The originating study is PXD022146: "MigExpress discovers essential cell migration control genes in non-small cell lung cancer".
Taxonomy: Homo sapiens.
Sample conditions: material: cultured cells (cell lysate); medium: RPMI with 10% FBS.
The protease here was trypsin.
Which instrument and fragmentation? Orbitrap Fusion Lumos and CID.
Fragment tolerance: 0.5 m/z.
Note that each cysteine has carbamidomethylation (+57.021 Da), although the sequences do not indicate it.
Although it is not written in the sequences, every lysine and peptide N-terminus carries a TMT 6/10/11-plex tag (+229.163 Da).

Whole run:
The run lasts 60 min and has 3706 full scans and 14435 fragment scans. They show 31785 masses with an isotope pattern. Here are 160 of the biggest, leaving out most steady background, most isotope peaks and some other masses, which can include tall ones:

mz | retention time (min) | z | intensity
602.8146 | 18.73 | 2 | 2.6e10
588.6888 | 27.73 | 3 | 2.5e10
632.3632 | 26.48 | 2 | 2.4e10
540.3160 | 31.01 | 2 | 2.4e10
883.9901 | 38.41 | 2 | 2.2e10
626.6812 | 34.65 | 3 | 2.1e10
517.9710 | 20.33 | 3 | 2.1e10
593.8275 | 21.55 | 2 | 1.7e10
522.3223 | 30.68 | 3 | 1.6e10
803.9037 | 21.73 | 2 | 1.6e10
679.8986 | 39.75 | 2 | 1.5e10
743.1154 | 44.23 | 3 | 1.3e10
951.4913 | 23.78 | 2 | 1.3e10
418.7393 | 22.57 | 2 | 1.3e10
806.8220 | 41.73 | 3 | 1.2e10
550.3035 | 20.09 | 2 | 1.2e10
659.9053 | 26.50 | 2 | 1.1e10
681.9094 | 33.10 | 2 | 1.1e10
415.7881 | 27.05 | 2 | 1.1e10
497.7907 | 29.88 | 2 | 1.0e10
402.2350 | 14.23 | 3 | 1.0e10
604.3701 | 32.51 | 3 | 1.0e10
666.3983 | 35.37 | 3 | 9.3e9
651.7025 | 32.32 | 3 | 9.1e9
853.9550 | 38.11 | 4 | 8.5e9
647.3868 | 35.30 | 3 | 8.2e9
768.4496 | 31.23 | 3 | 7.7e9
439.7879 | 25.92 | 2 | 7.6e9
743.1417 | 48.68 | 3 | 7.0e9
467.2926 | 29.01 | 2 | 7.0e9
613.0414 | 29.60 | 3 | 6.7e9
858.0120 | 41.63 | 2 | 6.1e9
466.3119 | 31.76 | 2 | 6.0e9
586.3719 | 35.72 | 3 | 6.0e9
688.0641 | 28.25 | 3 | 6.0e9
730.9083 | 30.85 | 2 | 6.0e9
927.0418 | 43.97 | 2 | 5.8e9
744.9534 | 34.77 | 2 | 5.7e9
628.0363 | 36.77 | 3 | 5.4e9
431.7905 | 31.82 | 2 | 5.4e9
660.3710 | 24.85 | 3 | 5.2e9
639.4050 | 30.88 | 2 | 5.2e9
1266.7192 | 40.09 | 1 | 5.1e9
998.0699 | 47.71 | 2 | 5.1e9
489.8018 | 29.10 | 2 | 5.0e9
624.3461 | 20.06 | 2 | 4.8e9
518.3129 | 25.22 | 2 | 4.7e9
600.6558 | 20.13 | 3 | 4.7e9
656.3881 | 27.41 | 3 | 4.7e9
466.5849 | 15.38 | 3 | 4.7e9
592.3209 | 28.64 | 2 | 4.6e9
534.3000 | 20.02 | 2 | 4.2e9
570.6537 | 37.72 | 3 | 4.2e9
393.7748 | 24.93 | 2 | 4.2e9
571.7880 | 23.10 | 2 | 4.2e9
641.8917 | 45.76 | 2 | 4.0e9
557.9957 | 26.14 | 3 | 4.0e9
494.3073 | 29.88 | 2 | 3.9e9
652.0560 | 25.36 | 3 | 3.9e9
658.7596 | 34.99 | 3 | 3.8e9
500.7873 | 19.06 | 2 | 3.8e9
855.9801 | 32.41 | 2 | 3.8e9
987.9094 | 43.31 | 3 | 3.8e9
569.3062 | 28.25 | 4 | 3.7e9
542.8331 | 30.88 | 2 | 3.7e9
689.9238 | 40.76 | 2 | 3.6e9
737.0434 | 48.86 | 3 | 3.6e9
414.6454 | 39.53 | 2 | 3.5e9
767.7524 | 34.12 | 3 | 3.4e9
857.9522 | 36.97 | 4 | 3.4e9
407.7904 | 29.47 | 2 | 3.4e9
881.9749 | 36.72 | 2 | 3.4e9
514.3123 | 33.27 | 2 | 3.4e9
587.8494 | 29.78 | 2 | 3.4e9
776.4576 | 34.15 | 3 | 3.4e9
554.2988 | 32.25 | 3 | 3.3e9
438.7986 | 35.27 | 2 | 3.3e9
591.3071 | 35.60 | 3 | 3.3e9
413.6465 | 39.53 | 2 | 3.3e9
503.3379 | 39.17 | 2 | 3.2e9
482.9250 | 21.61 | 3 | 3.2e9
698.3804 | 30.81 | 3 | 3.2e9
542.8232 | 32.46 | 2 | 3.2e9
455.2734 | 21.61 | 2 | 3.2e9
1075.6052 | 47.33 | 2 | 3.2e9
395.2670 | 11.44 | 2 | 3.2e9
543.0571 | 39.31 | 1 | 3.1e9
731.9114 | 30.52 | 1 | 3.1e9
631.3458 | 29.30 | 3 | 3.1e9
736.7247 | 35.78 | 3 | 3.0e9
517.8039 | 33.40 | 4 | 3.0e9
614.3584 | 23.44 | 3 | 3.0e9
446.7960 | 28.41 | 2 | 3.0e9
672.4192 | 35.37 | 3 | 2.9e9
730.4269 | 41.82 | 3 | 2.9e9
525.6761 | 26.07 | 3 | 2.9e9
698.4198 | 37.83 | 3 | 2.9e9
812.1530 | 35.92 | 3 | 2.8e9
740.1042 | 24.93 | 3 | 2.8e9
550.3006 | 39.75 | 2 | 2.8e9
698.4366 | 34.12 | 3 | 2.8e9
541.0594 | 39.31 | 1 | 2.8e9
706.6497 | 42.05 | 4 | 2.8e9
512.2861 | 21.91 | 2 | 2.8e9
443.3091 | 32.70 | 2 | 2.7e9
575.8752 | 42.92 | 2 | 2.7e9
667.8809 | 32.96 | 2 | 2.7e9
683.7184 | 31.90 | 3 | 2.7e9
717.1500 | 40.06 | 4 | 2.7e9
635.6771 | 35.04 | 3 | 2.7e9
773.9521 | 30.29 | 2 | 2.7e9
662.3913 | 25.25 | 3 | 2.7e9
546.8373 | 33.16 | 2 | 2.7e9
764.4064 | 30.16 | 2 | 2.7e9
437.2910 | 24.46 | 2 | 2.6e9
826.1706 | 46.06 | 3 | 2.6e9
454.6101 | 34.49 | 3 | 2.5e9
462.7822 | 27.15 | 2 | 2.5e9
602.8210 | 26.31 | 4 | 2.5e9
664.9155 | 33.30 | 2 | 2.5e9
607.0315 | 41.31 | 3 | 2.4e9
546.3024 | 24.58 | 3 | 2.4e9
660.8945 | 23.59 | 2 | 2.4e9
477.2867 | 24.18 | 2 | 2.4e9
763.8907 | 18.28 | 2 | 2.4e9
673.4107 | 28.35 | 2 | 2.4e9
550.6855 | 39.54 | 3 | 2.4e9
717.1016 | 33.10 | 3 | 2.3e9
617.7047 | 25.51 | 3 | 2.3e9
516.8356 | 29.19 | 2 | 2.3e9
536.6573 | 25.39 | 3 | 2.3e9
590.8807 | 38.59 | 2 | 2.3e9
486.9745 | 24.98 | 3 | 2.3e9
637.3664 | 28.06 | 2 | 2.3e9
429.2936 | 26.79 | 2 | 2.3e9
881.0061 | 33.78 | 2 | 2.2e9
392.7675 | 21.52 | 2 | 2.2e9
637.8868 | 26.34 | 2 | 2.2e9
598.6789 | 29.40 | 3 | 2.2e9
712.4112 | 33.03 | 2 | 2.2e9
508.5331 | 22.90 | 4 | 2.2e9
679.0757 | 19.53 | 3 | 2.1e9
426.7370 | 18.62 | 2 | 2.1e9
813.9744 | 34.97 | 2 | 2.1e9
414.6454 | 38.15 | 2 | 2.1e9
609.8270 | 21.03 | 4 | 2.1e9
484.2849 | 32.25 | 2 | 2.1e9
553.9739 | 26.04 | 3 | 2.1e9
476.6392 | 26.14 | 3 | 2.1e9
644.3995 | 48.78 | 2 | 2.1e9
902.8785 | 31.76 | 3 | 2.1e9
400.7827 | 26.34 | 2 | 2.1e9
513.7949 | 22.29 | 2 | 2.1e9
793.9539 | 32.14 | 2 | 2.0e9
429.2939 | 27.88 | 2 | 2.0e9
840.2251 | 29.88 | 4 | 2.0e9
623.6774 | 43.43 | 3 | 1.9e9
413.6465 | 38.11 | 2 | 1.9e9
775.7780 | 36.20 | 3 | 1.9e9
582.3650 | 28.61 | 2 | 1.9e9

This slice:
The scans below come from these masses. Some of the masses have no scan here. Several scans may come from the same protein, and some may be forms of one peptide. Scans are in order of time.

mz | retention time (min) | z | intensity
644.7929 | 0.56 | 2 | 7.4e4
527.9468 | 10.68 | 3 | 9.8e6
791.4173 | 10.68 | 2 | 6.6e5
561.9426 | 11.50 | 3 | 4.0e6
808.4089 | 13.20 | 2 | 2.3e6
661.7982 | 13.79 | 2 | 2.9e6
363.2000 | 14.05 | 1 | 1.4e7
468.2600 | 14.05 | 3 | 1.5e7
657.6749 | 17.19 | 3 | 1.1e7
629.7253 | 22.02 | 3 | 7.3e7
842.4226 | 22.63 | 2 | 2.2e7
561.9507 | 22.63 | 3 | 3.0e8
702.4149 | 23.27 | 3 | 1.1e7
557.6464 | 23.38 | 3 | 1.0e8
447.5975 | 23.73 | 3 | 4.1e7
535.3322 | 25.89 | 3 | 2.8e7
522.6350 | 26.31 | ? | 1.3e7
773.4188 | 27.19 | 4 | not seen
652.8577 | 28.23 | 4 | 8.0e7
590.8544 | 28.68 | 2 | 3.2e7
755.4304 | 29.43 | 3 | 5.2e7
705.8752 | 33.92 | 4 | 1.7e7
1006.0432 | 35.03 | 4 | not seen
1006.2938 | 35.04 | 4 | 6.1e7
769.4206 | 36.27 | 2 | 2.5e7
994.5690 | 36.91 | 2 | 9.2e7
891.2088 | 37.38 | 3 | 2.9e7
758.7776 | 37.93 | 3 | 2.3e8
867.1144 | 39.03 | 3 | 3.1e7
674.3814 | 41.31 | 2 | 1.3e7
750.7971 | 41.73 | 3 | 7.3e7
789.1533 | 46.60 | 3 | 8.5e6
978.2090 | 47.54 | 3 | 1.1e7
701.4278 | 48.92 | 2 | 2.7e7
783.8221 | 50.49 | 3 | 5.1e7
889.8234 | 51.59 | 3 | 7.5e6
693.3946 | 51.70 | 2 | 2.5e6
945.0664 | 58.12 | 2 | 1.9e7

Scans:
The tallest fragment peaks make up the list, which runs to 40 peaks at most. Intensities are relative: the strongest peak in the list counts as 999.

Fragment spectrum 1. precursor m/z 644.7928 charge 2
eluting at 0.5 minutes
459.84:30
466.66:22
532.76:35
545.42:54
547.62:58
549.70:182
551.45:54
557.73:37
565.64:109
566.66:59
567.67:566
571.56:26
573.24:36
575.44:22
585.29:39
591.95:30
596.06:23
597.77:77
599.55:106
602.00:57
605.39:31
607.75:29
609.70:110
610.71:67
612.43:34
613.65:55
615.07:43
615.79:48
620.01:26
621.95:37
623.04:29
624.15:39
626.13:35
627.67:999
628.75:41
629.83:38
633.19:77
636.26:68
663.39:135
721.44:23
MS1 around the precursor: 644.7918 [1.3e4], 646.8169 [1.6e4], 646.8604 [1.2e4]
Ions assigned: none
Peptide candidates: no peptide assigned

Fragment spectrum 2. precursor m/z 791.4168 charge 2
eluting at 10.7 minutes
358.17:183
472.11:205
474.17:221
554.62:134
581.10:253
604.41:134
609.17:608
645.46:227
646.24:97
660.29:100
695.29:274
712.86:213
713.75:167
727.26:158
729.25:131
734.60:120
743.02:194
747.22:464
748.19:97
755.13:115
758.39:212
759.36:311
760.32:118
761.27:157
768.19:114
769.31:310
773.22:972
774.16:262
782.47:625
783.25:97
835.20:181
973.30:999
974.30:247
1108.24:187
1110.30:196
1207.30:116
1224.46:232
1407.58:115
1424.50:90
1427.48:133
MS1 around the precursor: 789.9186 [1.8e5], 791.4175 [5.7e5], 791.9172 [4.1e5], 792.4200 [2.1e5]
Ions assigned:
m/z 474.17: y(4)
m/z 660.29: y(6) +GE
m/z 747.22: y(7) +S
m/z 973.30: y(9) +PE
m/z 1110.30: y(10) +H
m/z 1224.46: y(11) +N
m/z 358.17: b(1) +Q
m/z 472.11: b(2) +N
m/z 609.17: b(3) +H
m/z 835.20: b(5) +PE
m/z 1108.24: b(8) +SGE
m/z 554.62: b(8)++
m/z 1407.58: b(11) +VTV
m/z 729.25: y(7)-H2O
m/z 581.10: a(3)
m/z 782.47: p-H2O++
m/z 748.19: y(7) isotope
m/z 974.30: y(9) isotope
Peptide candidates:
1. QNHPESGEVTVR (confident)

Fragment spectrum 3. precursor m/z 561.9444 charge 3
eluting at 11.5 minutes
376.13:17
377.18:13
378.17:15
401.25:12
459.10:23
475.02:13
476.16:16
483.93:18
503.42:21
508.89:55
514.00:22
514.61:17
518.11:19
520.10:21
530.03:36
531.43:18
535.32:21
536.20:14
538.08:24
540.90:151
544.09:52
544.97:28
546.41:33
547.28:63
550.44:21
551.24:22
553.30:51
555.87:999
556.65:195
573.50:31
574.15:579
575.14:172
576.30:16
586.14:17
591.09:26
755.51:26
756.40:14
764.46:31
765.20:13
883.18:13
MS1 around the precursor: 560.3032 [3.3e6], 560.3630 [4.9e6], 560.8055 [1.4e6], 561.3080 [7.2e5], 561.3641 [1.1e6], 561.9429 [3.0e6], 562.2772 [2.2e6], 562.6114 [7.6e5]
Ions assigned:
m/z 591.09: y(5)
m/z 459.10: b(3) +SAA
m/z 574.15: b(4) +D
m/z 755.51: b(12)++
m/z 575.14: b(4) isotope
Peptide candidates:
1. SAADARYEAACNR (probable)

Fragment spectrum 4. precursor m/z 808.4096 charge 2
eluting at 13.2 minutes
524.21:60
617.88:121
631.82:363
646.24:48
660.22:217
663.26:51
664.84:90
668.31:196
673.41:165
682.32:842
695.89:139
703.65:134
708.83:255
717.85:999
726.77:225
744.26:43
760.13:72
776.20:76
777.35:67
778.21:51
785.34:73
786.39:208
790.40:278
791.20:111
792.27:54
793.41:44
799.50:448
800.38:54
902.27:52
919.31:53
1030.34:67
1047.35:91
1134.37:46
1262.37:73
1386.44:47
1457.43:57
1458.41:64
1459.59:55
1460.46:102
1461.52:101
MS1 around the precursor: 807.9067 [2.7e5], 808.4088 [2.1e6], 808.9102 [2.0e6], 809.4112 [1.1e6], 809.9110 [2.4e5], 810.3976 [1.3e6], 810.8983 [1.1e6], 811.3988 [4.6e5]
Ions assigned:
m/z 663.26: b(4)
m/z 919.31: b(6) +QQ
m/z 1047.35: b(7) +Q
m/z 524.21: b(7)++
m/z 1134.37: b(8) +S
m/z 1262.37: b(9) +Q
m/z 631.82: b(9)++
m/z 682.32: b(10)++ +T
m/z 717.85: b(11)++ +A
m/z 646.24: b(4)-NH3
m/z 902.27: b(6)-NH3
m/z 1030.34: b(7)-NH3
m/z 799.50: p-H2O++
Peptide candidates:
1. GGYRQQQSQTAY (confident)

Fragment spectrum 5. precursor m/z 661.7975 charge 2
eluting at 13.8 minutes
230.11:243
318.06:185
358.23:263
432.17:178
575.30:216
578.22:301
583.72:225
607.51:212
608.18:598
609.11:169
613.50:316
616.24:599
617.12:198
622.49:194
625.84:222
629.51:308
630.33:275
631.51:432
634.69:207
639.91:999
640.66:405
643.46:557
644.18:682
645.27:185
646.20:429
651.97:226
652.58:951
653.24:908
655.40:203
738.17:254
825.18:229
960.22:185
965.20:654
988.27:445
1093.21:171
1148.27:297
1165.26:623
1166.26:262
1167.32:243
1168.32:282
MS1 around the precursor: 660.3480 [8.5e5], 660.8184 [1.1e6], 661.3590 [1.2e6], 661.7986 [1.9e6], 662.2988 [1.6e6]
Ions assigned:
m/z 965.20: y(7)
m/z 358.23: b(1) +Q
m/z 578.22: b(3) +GY
m/z 738.17: b(4) +C
m/z 825.18: b(5) +S
m/z 988.27: b(6) +Y
m/z 1148.27: b(7) +C
m/z 318.06: y(2)-NH3
m/z 652.58: p-H2O++
Peptide candidates:
1. QGYCSYCR (confident)

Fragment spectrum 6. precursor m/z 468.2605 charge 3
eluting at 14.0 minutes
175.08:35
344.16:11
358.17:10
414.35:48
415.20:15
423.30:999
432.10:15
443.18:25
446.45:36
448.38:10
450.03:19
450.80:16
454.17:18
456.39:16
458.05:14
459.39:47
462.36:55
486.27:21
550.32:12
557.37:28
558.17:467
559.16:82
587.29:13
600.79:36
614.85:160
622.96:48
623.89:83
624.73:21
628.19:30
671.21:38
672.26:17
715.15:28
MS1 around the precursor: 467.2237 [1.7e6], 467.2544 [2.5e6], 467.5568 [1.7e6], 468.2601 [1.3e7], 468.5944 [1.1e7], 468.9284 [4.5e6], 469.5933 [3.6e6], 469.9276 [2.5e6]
Ions assigned:
m/z 175.08: y(1) +R
m/z 423.30: y(7)++
m/z 443.18: b(2) +NV
m/z 558.17: b(3) +D
m/z 671.21: b(4) +L
m/z 486.27: b(7)++ +SGR
m/z 614.85: b(9)++ +QE
m/z 628.19: y(5)-NH3
m/z 462.36: p-H2O+++
m/z 559.16: b(3) isotope
m/z 672.26: b(4) isotope
Peptide candidates:
1. NVDLSGRQER (confident)

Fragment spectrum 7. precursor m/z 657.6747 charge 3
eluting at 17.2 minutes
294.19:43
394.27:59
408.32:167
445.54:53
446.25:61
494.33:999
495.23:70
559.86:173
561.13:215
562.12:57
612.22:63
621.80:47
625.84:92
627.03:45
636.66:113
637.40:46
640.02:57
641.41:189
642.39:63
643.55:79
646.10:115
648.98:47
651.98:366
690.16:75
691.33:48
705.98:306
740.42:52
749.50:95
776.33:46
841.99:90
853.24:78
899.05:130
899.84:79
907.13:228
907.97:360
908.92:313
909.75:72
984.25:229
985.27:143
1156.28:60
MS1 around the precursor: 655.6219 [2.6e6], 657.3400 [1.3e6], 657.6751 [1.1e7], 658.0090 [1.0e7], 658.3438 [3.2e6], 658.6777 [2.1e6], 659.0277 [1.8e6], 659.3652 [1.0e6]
Ions assigned:
m/z 561.13: y(5)
m/z 690.16: y(6) +E
m/z 853.24: y(7) +Y
m/z 984.25: y(8) +M
m/z 1156.28: y(10) +GD
m/z 294.19: b(1)++ +K
m/z 408.32: b(3)++ +VE
m/z 494.33: b(5)++ +GD
m/z 559.86: b(6)++ +M
m/z 641.41: b(7)++ +Y
m/z 705.98: b(8)++ +E
m/z 749.50: b(9)++ +S
m/z 841.99: b(11)++ +AN
m/z 899.05: b(12)++ +N
m/z 740.42: b(9)-H2O++
m/z 651.98: p-H2O+++
m/z 562.12: y(5) isotope
m/z 985.27: y(8) isotope
Peptide candidates:
1. KVEGDMYESANNR (confident)

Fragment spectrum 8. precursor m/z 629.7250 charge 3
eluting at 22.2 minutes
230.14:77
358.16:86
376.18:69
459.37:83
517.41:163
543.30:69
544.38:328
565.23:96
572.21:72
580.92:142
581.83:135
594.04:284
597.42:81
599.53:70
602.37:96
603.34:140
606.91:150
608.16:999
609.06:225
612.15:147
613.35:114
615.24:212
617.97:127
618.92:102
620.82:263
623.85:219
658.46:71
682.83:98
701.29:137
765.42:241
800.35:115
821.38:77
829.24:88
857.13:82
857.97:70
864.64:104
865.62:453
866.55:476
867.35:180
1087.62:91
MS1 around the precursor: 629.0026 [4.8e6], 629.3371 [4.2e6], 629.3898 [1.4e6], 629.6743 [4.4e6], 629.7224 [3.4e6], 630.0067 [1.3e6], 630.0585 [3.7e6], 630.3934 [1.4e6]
Ions assigned:
m/z 376.18: y(1) +K
m/z 1087.62: y(5)
m/z 594.04: y(6)++ +V
m/z 658.46: y(7)++ +E
m/z 765.42: y(9)++ +TL
m/z 358.16: b(1) +Q
m/z 459.37: b(2) +T
m/z 230.14: b(2)++
m/z 572.21: b(3) +L
m/z 701.29: b(4) +E
m/z 800.35: b(5) +V
m/z 544.38: a(3) or y(5)++
m/z 623.85: p-H2O+++
Peptide candidates:
1. QTLEVPQKEK (confident)

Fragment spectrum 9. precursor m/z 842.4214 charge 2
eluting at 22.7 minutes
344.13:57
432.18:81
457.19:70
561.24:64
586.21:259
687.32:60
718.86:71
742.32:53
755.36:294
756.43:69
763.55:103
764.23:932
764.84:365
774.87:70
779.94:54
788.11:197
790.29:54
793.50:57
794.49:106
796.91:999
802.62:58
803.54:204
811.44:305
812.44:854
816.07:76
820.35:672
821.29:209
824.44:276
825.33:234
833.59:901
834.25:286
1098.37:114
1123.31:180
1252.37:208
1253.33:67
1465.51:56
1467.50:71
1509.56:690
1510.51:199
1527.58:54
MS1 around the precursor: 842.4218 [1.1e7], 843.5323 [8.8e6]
Ions assigned:
m/z 432.18: y(3) +TRR
m/z 561.24: y(4) +E
m/z 1098.37: y(8)
m/z 344.13: b(1) +N
m/z 457.19: b(2) +L
m/z 586.21: b(3) +E
m/z 687.32: b(4) +T
m/z 834.25: b(5) +F
m/z 1123.31: b(7) +CE
m/z 1252.37: b(8) +E
m/z 1509.56: b(10) +TR
m/z 755.36: b(10)++
m/z 833.59: p-H2O++
m/z 1253.33: b(8) isotope
m/z 1510.51: b(10) isotope
Peptide candidates:
1. NLETFCEETRR (confident)

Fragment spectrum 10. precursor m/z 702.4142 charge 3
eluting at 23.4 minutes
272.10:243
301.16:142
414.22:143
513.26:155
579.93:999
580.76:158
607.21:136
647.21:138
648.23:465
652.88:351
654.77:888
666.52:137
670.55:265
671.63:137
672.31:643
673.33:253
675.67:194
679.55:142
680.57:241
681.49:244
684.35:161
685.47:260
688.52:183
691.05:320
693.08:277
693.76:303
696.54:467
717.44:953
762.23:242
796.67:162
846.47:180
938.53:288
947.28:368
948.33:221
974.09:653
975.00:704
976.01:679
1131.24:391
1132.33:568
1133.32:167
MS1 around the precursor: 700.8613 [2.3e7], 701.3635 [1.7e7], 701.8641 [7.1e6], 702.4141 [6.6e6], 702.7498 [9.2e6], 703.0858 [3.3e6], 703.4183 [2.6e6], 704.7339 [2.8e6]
Ions assigned:
m/z 672.31: y(4)
m/z 579.93: y(6)++ +KE
m/z 846.47: y(10)++
m/z 301.16: b(1) +A
m/z 414.22: b(2) +L
m/z 513.26: b(3) +V
m/z 652.88: b(7)++
m/z 717.44: b(8)++ +E
m/z 696.54: p-H2O+++
m/z 673.33: y(4) isotope
Peptide candidates:
1. ALVSEW(+31.99)KEPQAK (probable)

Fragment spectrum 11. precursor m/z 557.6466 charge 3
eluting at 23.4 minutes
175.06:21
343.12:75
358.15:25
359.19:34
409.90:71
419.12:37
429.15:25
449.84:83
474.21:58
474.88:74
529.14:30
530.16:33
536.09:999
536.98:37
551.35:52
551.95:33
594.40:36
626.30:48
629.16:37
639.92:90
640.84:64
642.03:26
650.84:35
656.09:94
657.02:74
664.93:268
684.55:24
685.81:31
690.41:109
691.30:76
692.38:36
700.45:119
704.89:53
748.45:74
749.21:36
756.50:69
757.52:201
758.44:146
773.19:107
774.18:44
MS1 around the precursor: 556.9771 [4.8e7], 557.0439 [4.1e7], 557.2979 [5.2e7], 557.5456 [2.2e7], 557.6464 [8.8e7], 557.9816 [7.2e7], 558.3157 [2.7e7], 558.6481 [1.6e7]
Ions assigned:
m/z 175.06: y(1) +R
m/z 343.12: y(3) +AP
m/z 529.14: y(5) +GE
m/z 773.19: y(7) +PF
m/z 358.15: b(1) +Q
m/z 429.15: b(2) +A
m/z 449.84: b(6)++
m/z 664.93: b(10)++
m/z 700.45: b(11)++ +A
m/z 656.09: b(10)-H2O++
m/z 774.18: y(7) isotope
Peptide candidates:
1. QAEALRPFGEAPR (likely)

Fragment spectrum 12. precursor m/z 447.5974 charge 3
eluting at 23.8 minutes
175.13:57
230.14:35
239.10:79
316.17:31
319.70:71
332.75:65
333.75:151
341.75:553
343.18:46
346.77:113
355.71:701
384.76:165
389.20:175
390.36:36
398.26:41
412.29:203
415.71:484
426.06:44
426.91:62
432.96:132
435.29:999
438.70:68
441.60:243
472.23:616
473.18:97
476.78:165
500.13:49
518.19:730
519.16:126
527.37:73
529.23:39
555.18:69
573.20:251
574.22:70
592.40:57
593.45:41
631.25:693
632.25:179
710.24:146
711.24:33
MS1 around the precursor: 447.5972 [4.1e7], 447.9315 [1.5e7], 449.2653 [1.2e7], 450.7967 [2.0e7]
Ions assigned:
m/z 175.13: y(1) +R
m/z 389.20: y(3) +TI
m/z 518.19: y(4) +E
m/z 631.25: y(5) +L
m/z 316.17: y(5)++
m/z 384.76: y(6)++ +H
m/z 435.29: y(7)++ +T
m/z 333.75: y(8)+++ +E
m/z 343.18: b(1) +L
m/z 472.23: b(2) +E
m/z 573.20: b(3) +T
m/z 710.24: b(4) +H
m/z 355.71: b(4)++
m/z 412.29: b(5)++ +L
m/z 476.78: b(6)++ +E
m/z 527.37: b(7)++ +T
m/z 555.18: b(3)-H2O
m/z 346.77: b(4)-H2O++
m/z 441.60: p-H2O+++
m/z 390.36: y(3) isotope
m/z 473.18: b(2) isotope
m/z 519.16: y(4) isotope
m/z 574.22: b(3) isotope
m/z 632.25: y(5) isotope
m/z 711.24: b(4) isotope
Peptide candidates:
1. LETHLETIR (confident)

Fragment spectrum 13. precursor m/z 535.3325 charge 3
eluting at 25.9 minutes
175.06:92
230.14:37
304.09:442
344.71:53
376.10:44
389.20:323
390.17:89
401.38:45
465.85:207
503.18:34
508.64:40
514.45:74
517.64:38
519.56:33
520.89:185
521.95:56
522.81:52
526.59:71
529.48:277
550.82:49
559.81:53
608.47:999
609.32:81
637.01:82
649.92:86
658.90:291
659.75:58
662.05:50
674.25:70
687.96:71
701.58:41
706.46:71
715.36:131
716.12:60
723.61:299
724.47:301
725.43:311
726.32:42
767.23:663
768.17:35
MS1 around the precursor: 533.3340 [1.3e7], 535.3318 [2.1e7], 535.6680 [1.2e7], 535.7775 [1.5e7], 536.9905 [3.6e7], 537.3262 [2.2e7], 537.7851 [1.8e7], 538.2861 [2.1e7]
Ions assigned:
m/z 175.06: y(1) +R
m/z 389.20: y(3) +TI
m/z 674.25: y(6) +IGD
m/z 344.71: b(2)++ +TK
m/z 401.38: b(3)++ +I
m/z 465.85: b(4)++ +E
m/z 550.82: b(6)++ +IG
m/z 608.47: b(7)++ +D
m/z 658.90: b(8)++ +T
m/z 715.36: b(9)++ +I
m/z 649.92: b(8)-H2O++
m/z 529.48: p-H2O+++
m/z 390.17: y(3) isotope
Peptide candidates:
1. TKIEIGDTIR (confident)

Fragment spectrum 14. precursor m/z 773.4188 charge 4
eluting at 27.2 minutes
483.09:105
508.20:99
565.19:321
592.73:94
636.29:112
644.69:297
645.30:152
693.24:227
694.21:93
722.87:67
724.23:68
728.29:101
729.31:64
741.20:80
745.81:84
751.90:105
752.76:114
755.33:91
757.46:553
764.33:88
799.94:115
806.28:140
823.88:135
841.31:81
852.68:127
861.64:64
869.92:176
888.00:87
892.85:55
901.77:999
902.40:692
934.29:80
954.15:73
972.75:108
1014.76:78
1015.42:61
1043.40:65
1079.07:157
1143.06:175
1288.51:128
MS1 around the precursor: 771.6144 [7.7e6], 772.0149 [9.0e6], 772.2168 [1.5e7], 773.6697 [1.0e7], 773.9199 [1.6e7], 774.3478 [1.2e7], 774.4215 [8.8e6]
Ions assigned:
m/z 508.20: y(4)
m/z 565.19: y(5) +G
m/z 693.24: y(6) +Q
m/z 806.28: y(7) +L
m/z 934.29: y(8) +Q
m/z 1288.51: y(12)
m/z 644.69: y(12)++
m/z 722.87: y(14)++ +GV
m/z 728.29: b(5)
m/z 841.31: b(6) +I
m/z 823.88: b(11)++
m/z 852.68: b(12)++ +G
m/z 901.77: b(13)++ +V
m/z 1014.76: b(15)++ +PE
m/z 1043.40: b(16)++ +G
m/z 1079.07: b(17)++ +A
m/z 1143.06: b(18)++ +Q
m/z 972.75: b(24)+++
m/z 757.46: b(10)-H2O++
m/z 892.85: b(13)-H2O++
Peptide candidates:
1. IQAGEIGEM(+15.99)KDGVPEGAQLQGPVHR (confident)

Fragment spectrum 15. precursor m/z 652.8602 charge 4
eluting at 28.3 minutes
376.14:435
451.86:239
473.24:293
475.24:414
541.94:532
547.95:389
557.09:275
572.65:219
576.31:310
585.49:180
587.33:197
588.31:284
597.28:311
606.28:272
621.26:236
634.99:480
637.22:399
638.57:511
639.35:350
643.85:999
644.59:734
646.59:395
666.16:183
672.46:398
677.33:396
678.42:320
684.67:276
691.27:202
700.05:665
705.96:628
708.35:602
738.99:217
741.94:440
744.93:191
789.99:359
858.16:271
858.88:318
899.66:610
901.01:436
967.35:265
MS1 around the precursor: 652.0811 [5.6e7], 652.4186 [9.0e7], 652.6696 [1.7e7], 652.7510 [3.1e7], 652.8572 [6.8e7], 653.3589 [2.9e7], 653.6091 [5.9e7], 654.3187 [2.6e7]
Ions assigned:
m/z 376.14: y(1) +K
m/z 475.24: y(2) +V
m/z 576.31: y(3) +T
m/z 677.33: y(4) +T
m/z 597.28: y(8)++
m/z 547.95: y(11)+++ +YRE
m/z 967.35: b(7)
m/z 643.85: b(9)++ +YR
m/z 708.35: b(10)++ +E
m/z 789.99: b(11)++ +Y
m/z 858.88: b(12)++ +H
m/z 572.65: b(12)+++
m/z 606.28: b(13)+++ +T
m/z 744.93: b(17)+++
Peptide candidates:
1. TPPLITDYREYHTDTTVK (confident)

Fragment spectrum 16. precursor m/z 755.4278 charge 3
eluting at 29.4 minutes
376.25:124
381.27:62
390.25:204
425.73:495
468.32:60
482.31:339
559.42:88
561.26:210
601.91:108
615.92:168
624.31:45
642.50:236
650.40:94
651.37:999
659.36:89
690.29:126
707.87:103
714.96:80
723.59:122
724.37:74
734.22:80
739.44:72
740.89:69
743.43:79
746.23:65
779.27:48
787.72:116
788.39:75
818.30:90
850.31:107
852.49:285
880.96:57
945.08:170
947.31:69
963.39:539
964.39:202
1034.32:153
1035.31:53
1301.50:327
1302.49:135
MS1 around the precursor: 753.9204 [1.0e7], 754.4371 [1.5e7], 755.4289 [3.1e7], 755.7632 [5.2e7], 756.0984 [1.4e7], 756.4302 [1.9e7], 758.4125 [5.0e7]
Ions assigned:
m/z 376.25: y(1) +K
m/z 561.26: y(3) +GQ
m/z 690.29: y(4) +E
m/z 818.30: y(5) +Q
m/z 947.31: y(6) +E
m/z 1034.32: y(7) +S
m/z 1301.50: y(10) +PGL
m/z 651.37: y(10)++
m/z 707.87: y(11)++ +L
m/z 743.43: y(12)++ +A
m/z 779.27: b(5)
m/z 390.25: b(5)++
m/z 850.31: b(6) +A
m/z 425.73: b(6)++
m/z 963.39: b(7) +L
m/z 482.31: b(7)++
m/z 559.42: b(9)++ +PG
m/z 615.92: b(10)++ +L
m/z 659.36: b(11)++ +S
m/z 723.59: b(12)++ +E
m/z 787.72: b(13)++ +Q
m/z 852.49: b(14)++ +E
m/z 880.96: b(15)++ +G
m/z 945.08: b(16)++ +Q
m/z 734.22: y(12)-H2O++
m/z 624.31: b(4)-H2O
m/z 650.40: b(11)-H2O++
m/z 714.96: b(12)-H2O++
m/z 964.39: b(7) isotope
m/z 1035.31: y(7) isotope
m/z 1302.49: y(10) isotope
Peptide candidates:
1. TPLTHALPGLSEQEGQK (confident)

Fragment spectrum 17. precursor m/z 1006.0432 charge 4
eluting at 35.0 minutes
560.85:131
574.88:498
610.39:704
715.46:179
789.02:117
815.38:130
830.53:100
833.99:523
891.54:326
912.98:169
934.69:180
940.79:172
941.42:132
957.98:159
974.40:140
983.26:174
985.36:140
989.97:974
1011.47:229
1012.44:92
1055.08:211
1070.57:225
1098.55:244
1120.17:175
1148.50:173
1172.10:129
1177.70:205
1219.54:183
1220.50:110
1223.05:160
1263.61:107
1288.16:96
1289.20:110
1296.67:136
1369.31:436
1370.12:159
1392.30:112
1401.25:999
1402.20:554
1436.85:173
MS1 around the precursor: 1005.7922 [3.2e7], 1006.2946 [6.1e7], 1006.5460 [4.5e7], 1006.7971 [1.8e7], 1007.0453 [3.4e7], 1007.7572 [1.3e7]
Ions assigned:
m/z 974.40: y(5)
m/z 833.99: y(12)++
m/z 891.54: y(13)++ +D
m/z 1055.08: y(16)++ +VEV
m/z 1098.55: y(17)++ +S
m/z 1172.10: y(18)++ +M(+15.99)
m/z 1223.05: y(19)++ +T
m/z 1401.25: y(22)++ +PIF
m/z 934.69: y(22)+++
m/z 1436.85: y(23)++ +A
m/z 815.38: b(6)
m/z 1011.47: b(8) +PV
m/z 1148.50: b(9) +H
m/z 574.88: b(9)++
m/z 1219.54: b(10) +A
m/z 610.39: b(10)++
m/z 789.02: b(13)++ +PIF
m/z 912.98: b(15)++ +TM(+15.99)
m/z 1070.57: b(18)++ +SVE
m/z 1120.17: b(19)++ +V
m/z 1177.70: b(20)++ +D
m/z 1263.61: b(22)++ +GN
m/z 1392.30: y(22)-H2O++
m/z 715.46: b(12)++ or y(2)-H2O
m/z 1012.44: b(8) isotope
m/z 1220.50: b(10) isotope
Peptide candidates:
1. LVSQTGPVHAPIFTM(+15.99)SVEVDGNSFEASGPSKK as its M+1 isotope (probable)

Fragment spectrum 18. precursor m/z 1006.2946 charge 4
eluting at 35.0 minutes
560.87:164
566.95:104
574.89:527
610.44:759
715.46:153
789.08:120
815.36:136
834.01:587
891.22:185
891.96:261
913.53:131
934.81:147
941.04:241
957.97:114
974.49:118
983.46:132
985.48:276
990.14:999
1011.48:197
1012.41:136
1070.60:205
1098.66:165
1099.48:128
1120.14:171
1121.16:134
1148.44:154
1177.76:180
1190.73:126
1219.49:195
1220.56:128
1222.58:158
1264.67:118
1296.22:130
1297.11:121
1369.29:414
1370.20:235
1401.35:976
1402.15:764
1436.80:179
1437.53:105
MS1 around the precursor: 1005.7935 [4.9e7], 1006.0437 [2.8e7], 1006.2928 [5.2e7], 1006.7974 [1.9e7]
Ions assigned:
m/z 974.49: y(5)
m/z 566.95: y(7)++ +AS
m/z 834.01: y(12)++
m/z 941.04: y(14)++ +VD
m/z 1098.66: y(17)++ +SVE
m/z 1222.58: y(19)++ +TM(+15.99)
m/z 1296.22: y(20)++ +F
m/z 1401.35: y(22)++ +PI
m/z 1436.80: y(23)++ +A
m/z 815.36: b(6)
m/z 1011.48: b(8) +PV
m/z 1148.44: b(9) +H
m/z 574.89: b(9)++
m/z 1219.49: b(10) +A
m/z 610.44: b(10)++
m/z 789.08: b(13)++ +PIF
m/z 1070.60: b(18)++
m/z 1120.14: b(19)++ +V
m/z 1177.76: b(20)++ +D
m/z 983.46: a(8)
m/z 715.46: b(12)++ or y(2)-H2O
m/z 1012.41: b(8) isotope
m/z 1220.56: b(10) isotope
Peptide candidates:
1. LVSQTGPVHAPIFTM(+15.99)SVEVDGNSFEASGPSKK as its M+2 isotope (probable)

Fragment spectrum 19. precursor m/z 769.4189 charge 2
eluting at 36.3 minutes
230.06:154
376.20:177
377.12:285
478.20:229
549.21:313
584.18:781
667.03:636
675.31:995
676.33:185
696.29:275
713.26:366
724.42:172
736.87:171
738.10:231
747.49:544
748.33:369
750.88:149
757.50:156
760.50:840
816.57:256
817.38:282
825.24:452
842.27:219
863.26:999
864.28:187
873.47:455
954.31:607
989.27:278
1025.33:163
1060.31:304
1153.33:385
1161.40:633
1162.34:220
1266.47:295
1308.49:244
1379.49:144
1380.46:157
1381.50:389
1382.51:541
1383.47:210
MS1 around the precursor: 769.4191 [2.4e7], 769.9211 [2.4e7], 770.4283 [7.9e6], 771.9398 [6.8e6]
Ions assigned:
m/z 584.18: y(5)
m/z 713.26: y(6) +E
m/z 842.27: y(7) +E
m/z 989.27: y(8) +F
m/z 1060.31: y(9) +A
m/z 1161.40: y(10) +T
m/z 377.12: b(1) +F
m/z 478.20: b(2) +T
m/z 549.21: b(3) +A
m/z 696.29: b(4) +F
m/z 825.24: b(5) +E
m/z 954.31: b(6) +E
m/z 1025.33: b(7) +A
m/z 1153.33: b(8) +Q
m/z 1266.47: b(9) +L
m/z 760.50: p-H2O++
m/z 1162.34: y(10) isotope
Peptide candidates:
1. FTAFEEAQLPR (confident)

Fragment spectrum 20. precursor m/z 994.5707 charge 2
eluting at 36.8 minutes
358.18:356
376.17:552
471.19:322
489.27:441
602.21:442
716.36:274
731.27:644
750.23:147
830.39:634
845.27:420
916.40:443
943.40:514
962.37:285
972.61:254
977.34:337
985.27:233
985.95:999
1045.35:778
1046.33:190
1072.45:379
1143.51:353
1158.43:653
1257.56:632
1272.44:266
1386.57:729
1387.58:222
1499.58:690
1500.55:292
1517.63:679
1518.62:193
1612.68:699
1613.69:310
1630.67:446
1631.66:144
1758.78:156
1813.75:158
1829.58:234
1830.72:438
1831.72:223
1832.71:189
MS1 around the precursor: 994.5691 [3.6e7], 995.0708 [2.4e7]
Ions assigned:
m/z 376.17: y(1) +K
m/z 489.27: y(2) +I
m/z 716.36: y(4) +NI
m/z 830.39: y(5) +N
m/z 943.40: y(6) +I
m/z 1072.45: y(7) +E
m/z 1143.51: y(8) +A
m/z 1257.56: y(9) +N
m/z 1386.57: y(10) +E
m/z 1517.63: y(11) +M
m/z 1630.67: y(12) +I
m/z 471.19: b(2) +QI
m/z 731.27: b(4) +ME
m/z 845.27: b(5) +N
m/z 916.40: b(6) +A
m/z 1045.35: b(7) +E
m/z 1158.43: b(8) +I
m/z 1272.44: b(9) +N
m/z 1499.58: b(11) +NI
m/z 1612.68: b(12) +I
m/z 750.23: y(11)-H2O++
m/z 358.18: b(1) or y(1)-H2O
m/z 602.21: b(3) or y(3)
m/z 985.27: p-H2O++
m/z 1046.33: b(7) isotope
m/z 1387.58: y(10) isotope
m/z 1500.55: b(11) isotope
m/z 1518.62: y(11) isotope
m/z 1613.69: b(12) isotope
m/z 1631.66: y(12) isotope
Peptide candidates:
1. QIMENAEINNIIK (confident)

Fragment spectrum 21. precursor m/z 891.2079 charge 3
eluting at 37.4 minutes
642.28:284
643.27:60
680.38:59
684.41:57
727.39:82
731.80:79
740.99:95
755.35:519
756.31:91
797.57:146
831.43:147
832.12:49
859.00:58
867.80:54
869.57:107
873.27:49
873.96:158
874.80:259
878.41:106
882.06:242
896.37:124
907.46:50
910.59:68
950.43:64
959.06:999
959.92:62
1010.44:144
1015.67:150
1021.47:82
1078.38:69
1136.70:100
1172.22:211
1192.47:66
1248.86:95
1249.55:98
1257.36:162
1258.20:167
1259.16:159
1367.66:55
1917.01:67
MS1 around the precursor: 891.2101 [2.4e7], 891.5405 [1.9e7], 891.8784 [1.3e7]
Ions assigned:
m/z 896.37: y(8)
m/z 1010.44: y(9) +N
m/z 1367.66: y(10) +K
m/z 684.41: y(10)++
m/z 740.99: y(11)++ +L
m/z 797.57: y(12)++ +I
m/z 910.59: y(14)++ +PE
m/z 1917.01: y(15) +P
m/z 959.06: y(15)++
m/z 1015.67: y(16)++ +I
m/z 1136.70: y(18)++ +NQ
m/z 1172.22: y(19)++ +A
m/z 642.28: b(4)
m/z 755.35: b(5) +I
m/z 1078.38: b(8) +PPE
m/z 831.43: b(11)++ +ILK
m/z 1192.47: b(18)++
m/z 1249.55: b(19)++ +I
m/z 878.41: y(8)-H2O
m/z 731.80: y(11)-H2O++
m/z 727.39: a(5)
m/z 643.27: b(4) isotope
m/z 756.31: b(5) isotope
Peptide candidates:
1. VANQIPPEILKNPQLQAAIR (confident)

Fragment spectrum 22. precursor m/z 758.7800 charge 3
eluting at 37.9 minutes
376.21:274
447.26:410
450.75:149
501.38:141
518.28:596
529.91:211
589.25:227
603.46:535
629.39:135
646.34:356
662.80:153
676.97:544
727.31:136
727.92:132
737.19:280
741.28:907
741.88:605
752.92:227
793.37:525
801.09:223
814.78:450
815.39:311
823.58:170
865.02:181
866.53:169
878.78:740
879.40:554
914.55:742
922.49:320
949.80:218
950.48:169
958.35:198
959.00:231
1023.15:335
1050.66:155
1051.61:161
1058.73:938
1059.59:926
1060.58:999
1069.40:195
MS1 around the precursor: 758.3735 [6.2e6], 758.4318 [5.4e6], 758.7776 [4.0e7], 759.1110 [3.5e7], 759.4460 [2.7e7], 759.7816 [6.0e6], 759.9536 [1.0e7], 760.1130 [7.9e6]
Ions assigned:
m/z 376.21: y(1) +K
m/z 447.26: y(2) +A
m/z 518.28: y(3) +A
m/z 646.34: y(4) +Q
m/z 793.37: y(5) +F
m/z 922.49: y(6) +E
m/z 1069.40: y(7) +F
m/z 866.53: y(11)++
m/z 959.00: y(13)++ +AL
m/z 450.75: b(4)++
m/z 501.38: b(5)++ +T
m/z 1058.73: b(6) +G
m/z 529.91: b(6)++
m/z 603.46: b(7)++ +F
m/z 676.97: b(8)++ +F
m/z 741.28: b(9)++ +E
m/z 814.78: b(10)++ +F
m/z 878.78: b(11)++ +Q
m/z 914.55: b(12)++ +A
m/z 950.48: b(13)++ +A
m/z 752.92: p-H2O+++
Peptide candidates:
1. EALKTGFFEFQAAK (confident)

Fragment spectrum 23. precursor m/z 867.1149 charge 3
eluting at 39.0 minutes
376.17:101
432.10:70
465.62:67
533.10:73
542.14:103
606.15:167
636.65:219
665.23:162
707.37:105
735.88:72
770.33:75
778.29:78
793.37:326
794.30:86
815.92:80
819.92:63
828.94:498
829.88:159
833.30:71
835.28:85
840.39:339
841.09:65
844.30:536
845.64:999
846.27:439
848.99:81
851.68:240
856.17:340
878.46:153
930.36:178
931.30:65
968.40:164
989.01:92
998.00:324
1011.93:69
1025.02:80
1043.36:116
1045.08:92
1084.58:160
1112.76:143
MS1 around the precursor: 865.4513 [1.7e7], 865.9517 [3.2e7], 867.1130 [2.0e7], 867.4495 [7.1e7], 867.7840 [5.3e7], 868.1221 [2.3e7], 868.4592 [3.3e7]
Ions assigned:
m/z 432.10: y(3) +PCR
m/z 533.10: y(4) +T
m/z 844.30: y(7) +PTL
m/z 665.23: y(12)++
m/z 707.37: b(5)
m/z 735.88: b(11)++
m/z 793.37: b(12)++ +D
m/z 828.94: b(13)++ +A
m/z 878.46: b(14)++ +V
m/z 1084.58: b(18)++
m/z 819.92: b(13)-H2O++
m/z 968.40: b(16)-H2O++
m/z 1025.02: b(17)-H2O++
Peptide candidates:
1. HLGGIPW(+15.99)TYAEDAVPTLTPCR (unlikely)

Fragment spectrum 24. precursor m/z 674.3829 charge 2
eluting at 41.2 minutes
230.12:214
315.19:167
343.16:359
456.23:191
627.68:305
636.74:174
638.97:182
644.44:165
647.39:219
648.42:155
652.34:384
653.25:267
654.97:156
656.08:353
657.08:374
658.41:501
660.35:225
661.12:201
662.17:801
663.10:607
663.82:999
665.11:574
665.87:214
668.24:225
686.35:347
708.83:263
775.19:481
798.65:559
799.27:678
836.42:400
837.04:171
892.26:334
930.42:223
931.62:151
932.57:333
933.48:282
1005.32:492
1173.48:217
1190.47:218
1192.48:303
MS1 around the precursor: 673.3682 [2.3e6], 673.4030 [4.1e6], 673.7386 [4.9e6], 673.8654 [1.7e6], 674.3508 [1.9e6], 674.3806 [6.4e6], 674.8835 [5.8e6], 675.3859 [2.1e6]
Ions assigned:
m/z 662.17: y(5)
m/z 892.26: y(7) +TE
m/z 1005.32: y(8) +I
m/z 343.16: b(1) +L
m/z 456.23: b(2) +I
m/z 686.35: b(4) +TE
m/z 799.27: b(5) +L
m/z 930.42: b(6) +M
m/z 1173.48: b(8) +NE
m/z 668.24: b(4)-H2O
m/z 315.19: a(1)
m/z 665.11: p-H2O++
Peptide candidates:
1. LITELMNER (likely)
2. LITEIENMR (unlikely)
The evidence is split between these peptides.

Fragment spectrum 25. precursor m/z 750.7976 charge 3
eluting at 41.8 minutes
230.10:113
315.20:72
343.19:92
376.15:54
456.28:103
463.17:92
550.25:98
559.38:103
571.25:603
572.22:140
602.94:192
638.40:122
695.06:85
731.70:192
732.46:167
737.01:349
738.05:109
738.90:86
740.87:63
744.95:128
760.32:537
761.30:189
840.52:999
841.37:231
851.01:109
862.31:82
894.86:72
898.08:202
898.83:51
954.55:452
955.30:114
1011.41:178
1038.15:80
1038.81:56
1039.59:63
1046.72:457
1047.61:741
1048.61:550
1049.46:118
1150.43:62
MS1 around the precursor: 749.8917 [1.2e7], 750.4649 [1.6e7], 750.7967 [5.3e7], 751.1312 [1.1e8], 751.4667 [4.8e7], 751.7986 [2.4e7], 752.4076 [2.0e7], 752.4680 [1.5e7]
Ions assigned:
m/z 376.15: y(1) +K
m/z 463.17: y(2) +S
m/z 550.25: y(3) +S
m/z 760.32: y(5) +PL
m/z 559.38: y(6)++ +K
m/z 602.94: y(7)++ +S
m/z 638.40: y(8)++ +A
m/z 695.06: y(9)++ +L
m/z 840.52: y(12)++ +GFS
m/z 898.08: y(13)++ +D
m/z 954.55: y(14)++ +L
m/z 343.19: b(1) +I
m/z 456.28: b(2) +L
m/z 571.25: b(3) +D
m/z 862.31: b(6) +GFS
m/z 1046.72: b(8) +LA
m/z 851.01: b(12)++
m/z 894.86: b(13)++ +S
m/z 737.01: b(10)-H2O++
m/z 315.20: a(1)
m/z 744.95: p-H2O+++
m/z 572.22: b(3) isotope
m/z 761.30: y(5) isotope
Peptide candidates:
1. ILDGFSLASKPLSSK (confident)

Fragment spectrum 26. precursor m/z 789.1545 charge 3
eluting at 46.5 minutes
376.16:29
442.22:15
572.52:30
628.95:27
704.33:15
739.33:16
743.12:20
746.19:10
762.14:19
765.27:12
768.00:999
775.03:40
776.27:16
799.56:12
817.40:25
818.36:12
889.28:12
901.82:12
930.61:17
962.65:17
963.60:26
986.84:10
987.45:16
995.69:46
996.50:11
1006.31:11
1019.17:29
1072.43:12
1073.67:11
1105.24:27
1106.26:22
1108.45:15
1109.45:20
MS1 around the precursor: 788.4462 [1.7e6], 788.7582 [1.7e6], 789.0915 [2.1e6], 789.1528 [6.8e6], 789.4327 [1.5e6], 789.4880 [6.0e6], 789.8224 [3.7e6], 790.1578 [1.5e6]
Ions assigned:
m/z 376.16: y(1) +K
m/z 775.03: y(9)++
m/z 1019.17: y(13)++
m/z 817.40: b(5)
m/z 995.69: b(13)++
m/z 818.36: b(5) isotope
Peptide candidates:
1. VIYVLPM(+15.99)LTIKEDK (probable)

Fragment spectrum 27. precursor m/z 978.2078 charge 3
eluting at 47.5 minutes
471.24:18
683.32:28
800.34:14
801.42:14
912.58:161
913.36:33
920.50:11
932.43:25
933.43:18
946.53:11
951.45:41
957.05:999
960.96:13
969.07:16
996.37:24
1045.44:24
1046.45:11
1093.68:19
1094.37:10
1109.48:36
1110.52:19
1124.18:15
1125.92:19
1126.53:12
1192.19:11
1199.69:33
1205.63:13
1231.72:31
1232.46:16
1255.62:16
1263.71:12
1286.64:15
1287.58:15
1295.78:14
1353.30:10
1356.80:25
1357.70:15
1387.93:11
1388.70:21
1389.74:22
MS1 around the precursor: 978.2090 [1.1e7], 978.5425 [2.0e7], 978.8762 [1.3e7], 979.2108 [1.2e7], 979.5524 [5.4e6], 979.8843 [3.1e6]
Ions assigned:
m/z 996.37: y(6)
m/z 1109.48: y(7) +I
m/z 1231.72: y(18)++
m/z 683.32: b(4)
m/z 912.58: b(13)++
m/z 1110.52: y(7) isotope
Peptide candidates:
1. IQPDTIIQVWREDIPVNYM(+15.99)K (probable)

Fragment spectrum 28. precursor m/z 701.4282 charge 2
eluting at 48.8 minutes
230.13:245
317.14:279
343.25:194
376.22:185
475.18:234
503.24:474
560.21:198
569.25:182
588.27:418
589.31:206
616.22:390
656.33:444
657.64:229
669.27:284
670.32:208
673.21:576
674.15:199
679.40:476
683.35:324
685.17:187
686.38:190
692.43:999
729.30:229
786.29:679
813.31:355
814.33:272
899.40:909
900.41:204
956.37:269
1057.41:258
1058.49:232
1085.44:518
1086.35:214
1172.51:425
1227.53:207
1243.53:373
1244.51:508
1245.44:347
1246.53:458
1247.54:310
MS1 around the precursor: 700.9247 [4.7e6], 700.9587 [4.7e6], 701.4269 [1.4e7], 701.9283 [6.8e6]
Ions assigned:
m/z 616.22: y(6)
m/z 729.30: y(7) +I
m/z 899.40: y(9) +GL
m/z 1085.44: y(10) +W
m/z 317.14: b(1) +S
m/z 560.21: b(3) +WG
m/z 673.21: b(4) +L
m/z 786.29: b(5) +I
m/z 956.37: b(7) +LG
m/z 1057.41: b(8) +T
m/z 1227.53: b(10) +LG
m/z 475.18: a(2)
m/z 503.24: y(5) or b(2)
m/z 692.43: p-H2O++
m/z 674.15: b(4) isotope
m/z 900.41: y(9) isotope
m/z 1086.35: y(10) isotope
Peptide candidates:
1. SWGLILGTLGR (confident)

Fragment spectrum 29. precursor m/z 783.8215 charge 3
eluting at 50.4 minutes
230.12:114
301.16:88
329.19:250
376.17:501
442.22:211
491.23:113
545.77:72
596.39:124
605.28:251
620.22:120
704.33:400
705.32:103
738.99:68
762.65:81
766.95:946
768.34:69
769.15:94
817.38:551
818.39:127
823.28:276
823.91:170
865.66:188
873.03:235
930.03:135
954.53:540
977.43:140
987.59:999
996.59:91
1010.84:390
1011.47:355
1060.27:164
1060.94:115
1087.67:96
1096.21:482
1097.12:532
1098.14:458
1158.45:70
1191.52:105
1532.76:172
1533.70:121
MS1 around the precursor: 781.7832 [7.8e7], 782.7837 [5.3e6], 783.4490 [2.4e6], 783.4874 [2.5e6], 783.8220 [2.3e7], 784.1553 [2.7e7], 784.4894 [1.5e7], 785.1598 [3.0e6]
Against scan 26, the neutral mass is about 16.00 Da lighter. Recurring here: scan 26's b(5) and y(1). Moved by the same mass, divided by the ion's charge: that scan's b(13)++ to 987.59, y(9)++ to 766.95, y(13)++ to 1010.84.
Ions assigned:
m/z 376.17: y(1) +K
m/z 491.23: y(2) +D
m/z 620.22: y(3) +E
m/z 977.43: y(4) +K
m/z 545.77: y(5)++ +I
m/z 1191.52: y(6) +T
m/z 596.39: y(6)++
m/z 1532.76: y(9) +PML
m/z 766.95: y(9)++
m/z 823.28: y(10)++ +L
m/z 873.03: y(11)++ +V
m/z 954.53: y(12)++ +Y
m/z 1010.84: y(13)++ +I
m/z 329.19: b(1) +V
m/z 442.22: b(2) +I
m/z 605.28: b(3) +Y
m/z 704.33: b(4) +V
m/z 817.38: b(5) +L
m/z 1158.45: b(8) +PML
m/z 865.66: b(11)++ +TIK
m/z 930.03: b(12)++ +E
m/z 987.59: b(13)++ +D
m/z 301.16: a(1)
m/z 705.32: b(4) isotope
m/z 818.39: b(5) isotope
m/z 1533.70: y(9) isotope
Peptide candidates:
1. VIYVLPMLTIKEDK (confident)

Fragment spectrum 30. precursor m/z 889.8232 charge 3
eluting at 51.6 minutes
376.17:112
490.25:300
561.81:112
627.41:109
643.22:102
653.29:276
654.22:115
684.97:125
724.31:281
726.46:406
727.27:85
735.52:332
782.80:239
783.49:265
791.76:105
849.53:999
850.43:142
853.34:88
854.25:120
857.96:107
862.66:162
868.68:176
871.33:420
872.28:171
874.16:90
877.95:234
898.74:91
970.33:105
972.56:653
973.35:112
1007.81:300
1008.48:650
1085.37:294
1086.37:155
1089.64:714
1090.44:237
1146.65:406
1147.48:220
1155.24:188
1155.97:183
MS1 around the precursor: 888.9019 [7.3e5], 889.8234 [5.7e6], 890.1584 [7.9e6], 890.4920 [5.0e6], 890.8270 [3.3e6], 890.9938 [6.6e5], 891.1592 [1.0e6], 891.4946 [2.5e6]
Ions assigned:
m/z 376.17: y(1) +K
m/z 490.25: y(2) +N
m/z 653.29: y(3) +Y
m/z 724.31: y(4) +A
m/z 871.33: y(5) +M(+15.99)
m/z 970.33: y(6) +V
m/z 1085.37: y(7) +D
m/z 643.22: b(3) +HYL
m/z 627.41: b(9)++
m/z 684.97: b(10)++ +D
m/z 735.52: b(11)++ +T
m/z 791.76: b(12)++ +L
m/z 849.53: b(13)++ +D
m/z 972.56: b(15)++ +VM(+15.99)
m/z 1008.48: b(16)++ +A
m/z 1089.64: b(17)++ +Y
m/z 1146.65: b(18)++ +N
m/z 726.46: b(11)-H2O++
m/z 853.34: b(5) or y(5)-H2O
m/z 654.22: y(3) isotope
m/z 872.28: y(5) isotope
m/z 1086.37: y(7) isotope
Peptide candidates:
1. HYLPLSSILDTLDVM(+15.99)AYNK (confident)

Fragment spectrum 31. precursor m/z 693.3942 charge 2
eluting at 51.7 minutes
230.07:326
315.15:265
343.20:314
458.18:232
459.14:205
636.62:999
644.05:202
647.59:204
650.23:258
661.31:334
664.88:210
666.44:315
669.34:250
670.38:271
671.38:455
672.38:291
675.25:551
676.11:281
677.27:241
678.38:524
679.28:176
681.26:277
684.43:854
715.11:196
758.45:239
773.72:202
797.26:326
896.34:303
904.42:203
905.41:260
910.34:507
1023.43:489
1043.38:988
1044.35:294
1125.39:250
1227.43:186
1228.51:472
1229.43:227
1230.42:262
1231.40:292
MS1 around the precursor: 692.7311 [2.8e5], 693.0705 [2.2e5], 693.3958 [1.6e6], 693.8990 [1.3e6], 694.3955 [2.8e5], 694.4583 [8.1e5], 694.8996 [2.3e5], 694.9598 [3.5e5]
Ions assigned:
m/z 896.34: y(7)
m/z 1043.38: y(8) +F
m/z 343.20: b(1) +I
m/z 650.23: b(3) +FC
m/z 797.26: b(4) +F
m/z 910.34: b(5) +I
m/z 1023.43: b(6) +L
m/z 458.18: y(4)-H2O
m/z 315.15: a(1)
m/z 684.43: p-H2O++
m/z 1044.35: y(8) isotope
Peptide candidates:
1. IFCFILSTR (confident)

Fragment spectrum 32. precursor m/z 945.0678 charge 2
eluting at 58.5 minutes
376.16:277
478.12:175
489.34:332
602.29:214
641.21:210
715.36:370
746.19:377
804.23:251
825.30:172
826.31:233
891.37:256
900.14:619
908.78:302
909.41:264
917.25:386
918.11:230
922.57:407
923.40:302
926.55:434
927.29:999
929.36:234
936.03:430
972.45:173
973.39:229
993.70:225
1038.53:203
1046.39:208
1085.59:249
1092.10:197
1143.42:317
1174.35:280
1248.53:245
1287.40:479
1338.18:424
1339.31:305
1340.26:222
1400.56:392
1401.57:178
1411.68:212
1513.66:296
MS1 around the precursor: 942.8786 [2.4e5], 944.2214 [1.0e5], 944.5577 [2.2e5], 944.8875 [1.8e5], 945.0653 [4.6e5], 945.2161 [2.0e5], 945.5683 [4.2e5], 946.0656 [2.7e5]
Ions assigned:
m/z 376.16: y(1) +K
m/z 489.34: y(2) +L
m/z 602.29: y(3) +I
m/z 715.36: y(4) +L
m/z 972.45: y(6) +EQ
m/z 1085.59: y(7) +L
m/z 1248.53: y(8) +Y
m/z 1411.68: y(9) +Y
m/z 478.12: b(2) +TF
m/z 641.21: b(3) +Y
m/z 804.23: b(4) +Y
m/z 917.25: b(5) +L
m/z 1046.39: b(6) +E
m/z 1174.35: b(7) +Q
m/z 1287.40: b(8) +L
m/z 1400.56: b(9) +I
m/z 1513.66: b(10) +L
m/z 826.31: y(5)-NH3
m/z 936.03: p-H2O++
m/z 918.11: b(5) isotope
m/z 1401.57: b(9) isotope
Peptide candidates:
1. TFYYLEQLILK (confident)

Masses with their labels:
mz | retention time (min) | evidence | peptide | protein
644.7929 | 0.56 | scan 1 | unassigned | -
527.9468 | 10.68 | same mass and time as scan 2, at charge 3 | QNHPESGEVTVR | EP300
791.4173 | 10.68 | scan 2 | QNHPESGEVTVR | EP300
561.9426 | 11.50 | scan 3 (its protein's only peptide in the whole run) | SAADARYEAACNR | ILKAP (rests on one peptide)
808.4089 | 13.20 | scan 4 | GGYRQQQSQTAY | EIF3CL (or a close relative)
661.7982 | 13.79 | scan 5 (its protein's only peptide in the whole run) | QGYCSYCR | ZDBF2 (rests on one peptide)
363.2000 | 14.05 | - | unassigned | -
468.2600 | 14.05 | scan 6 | NVDLSGRQER | NBN
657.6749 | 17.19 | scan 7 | KVEGDMYESANNR | EP300
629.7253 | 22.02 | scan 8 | QTLEVPQKEK | GPATCH1
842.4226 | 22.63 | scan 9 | NLETFCEETRR | LARS1
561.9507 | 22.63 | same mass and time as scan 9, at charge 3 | NLETFCEETRR | LARS1
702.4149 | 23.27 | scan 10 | ALVSEW(+31.99)KEPQAK | DDB1
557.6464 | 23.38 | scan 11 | QAEALRPFGEAPR (uncertain) | GPC1, if the peptide is right
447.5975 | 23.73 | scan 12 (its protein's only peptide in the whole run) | LETHLETIR | HAUS2 (rests on one peptide)
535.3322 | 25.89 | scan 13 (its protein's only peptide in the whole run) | TKIEIGDTIR | STN1 (rests on one peptide)
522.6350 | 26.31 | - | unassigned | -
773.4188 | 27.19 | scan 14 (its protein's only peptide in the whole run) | IQAGEIGEM(+15.99)KDGVPEGAQLQGPVHR | YBX3 (rests on one peptide)
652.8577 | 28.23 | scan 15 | TPPLITDYREYHTDTTVK | TOP2A
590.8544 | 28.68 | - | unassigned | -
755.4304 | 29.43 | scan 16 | TPLTHALPGLSEQEGQK | GPC1
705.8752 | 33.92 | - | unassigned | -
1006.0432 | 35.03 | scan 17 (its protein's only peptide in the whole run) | LVSQTGPVHAPIFTM(+15.99)SVEVDGNSFEASGPSKK as its M+1 isotope | ILF3 (rests on one peptide)
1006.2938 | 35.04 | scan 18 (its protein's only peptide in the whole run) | LVSQTGPVHAPIFTM(+15.99)SVEVDGNSFEASGPSKK as its M+2 isotope | ILF3 (rests on one peptide)
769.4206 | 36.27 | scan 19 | FTAFEEAQLPR | CCDC124
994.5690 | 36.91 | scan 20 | QIMENAEINNIIK | TOP2A (or a close relative)
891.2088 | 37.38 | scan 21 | VANQIPPEILKNPQLQAAIR | DPH1
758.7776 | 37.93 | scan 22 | EALKTGFFEFQAAK | LARS1
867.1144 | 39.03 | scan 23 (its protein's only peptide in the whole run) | HLGGIPW(+15.99)TYAEDAVPTLTPCR (only a guess) | UQCRC1, if the peptide is right (rests on one peptide)
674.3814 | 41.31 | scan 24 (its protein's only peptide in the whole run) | LITELMNER (uncertain) | RBBP8, if the peptide is right (rests on one peptide)
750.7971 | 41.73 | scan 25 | ILDGFSLASKPLSSK | GPATCH1
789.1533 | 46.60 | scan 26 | VIYVLPM(+15.99)LTIKEDK | LARS1
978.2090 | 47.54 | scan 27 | IQPDTIIQVWREDIPVNYM(+15.99)K | HEXA
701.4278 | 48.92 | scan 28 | SWGLILGTLGR | DPH1
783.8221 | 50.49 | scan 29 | VIYVLPMLTIKEDK | LARS1
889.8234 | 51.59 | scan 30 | HYLPLSSILDTLDVM(+15.99)AYNK | HEXA
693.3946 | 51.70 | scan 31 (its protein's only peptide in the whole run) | IFCFILSTR | SRCAP (rests on one peptide)
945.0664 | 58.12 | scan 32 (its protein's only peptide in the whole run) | TFYYLEQLILK | NMD3 (rests on one peptide)

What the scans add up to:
- Scans 2 and 7: 2 peptides of Histone acetyltransferase p300 (EP300, Q09472). These scans cover residues 614-626 and 1313-1324 of its 2414 residues.
- Scans 8 and 25: 2 peptides of G patch domain-containing protein 1 (GPATCH1, Q9BRR8). These scans cover residues 345-359 and 844-853 of its 931 residues.
- Scans 9, 22, 26 and 29: 3 peptides of Leucine--tRNA ligase, cytoplasmic (LARS1, Q9P2J5). These scans cover residues 371-384, 549-559 and 819-832 of its 1176 residues.
- Scans 15 and 20: 2 peptides of DNA topoisomerase 2-alpha (TOP2A, P11388). These scans cover residues 500-512 and 950-967 of its 1531 residues. 1 of the peptides could also come from a close relative.
- Scans 21 and 28: 2 peptides of 2-(3-amino-3-carboxypropyl)histidine synthase subunit 1 (DPH1, Q9BZG8). These scans cover residues 28-47 and 284-294 of its 438 residues.
- Scans 27 and 30: 2 peptides of Beta-hexosaminidase subunit alpha (HEXA, P06865). These scans cover residues 179-197 and 383-402 of its 529 residues.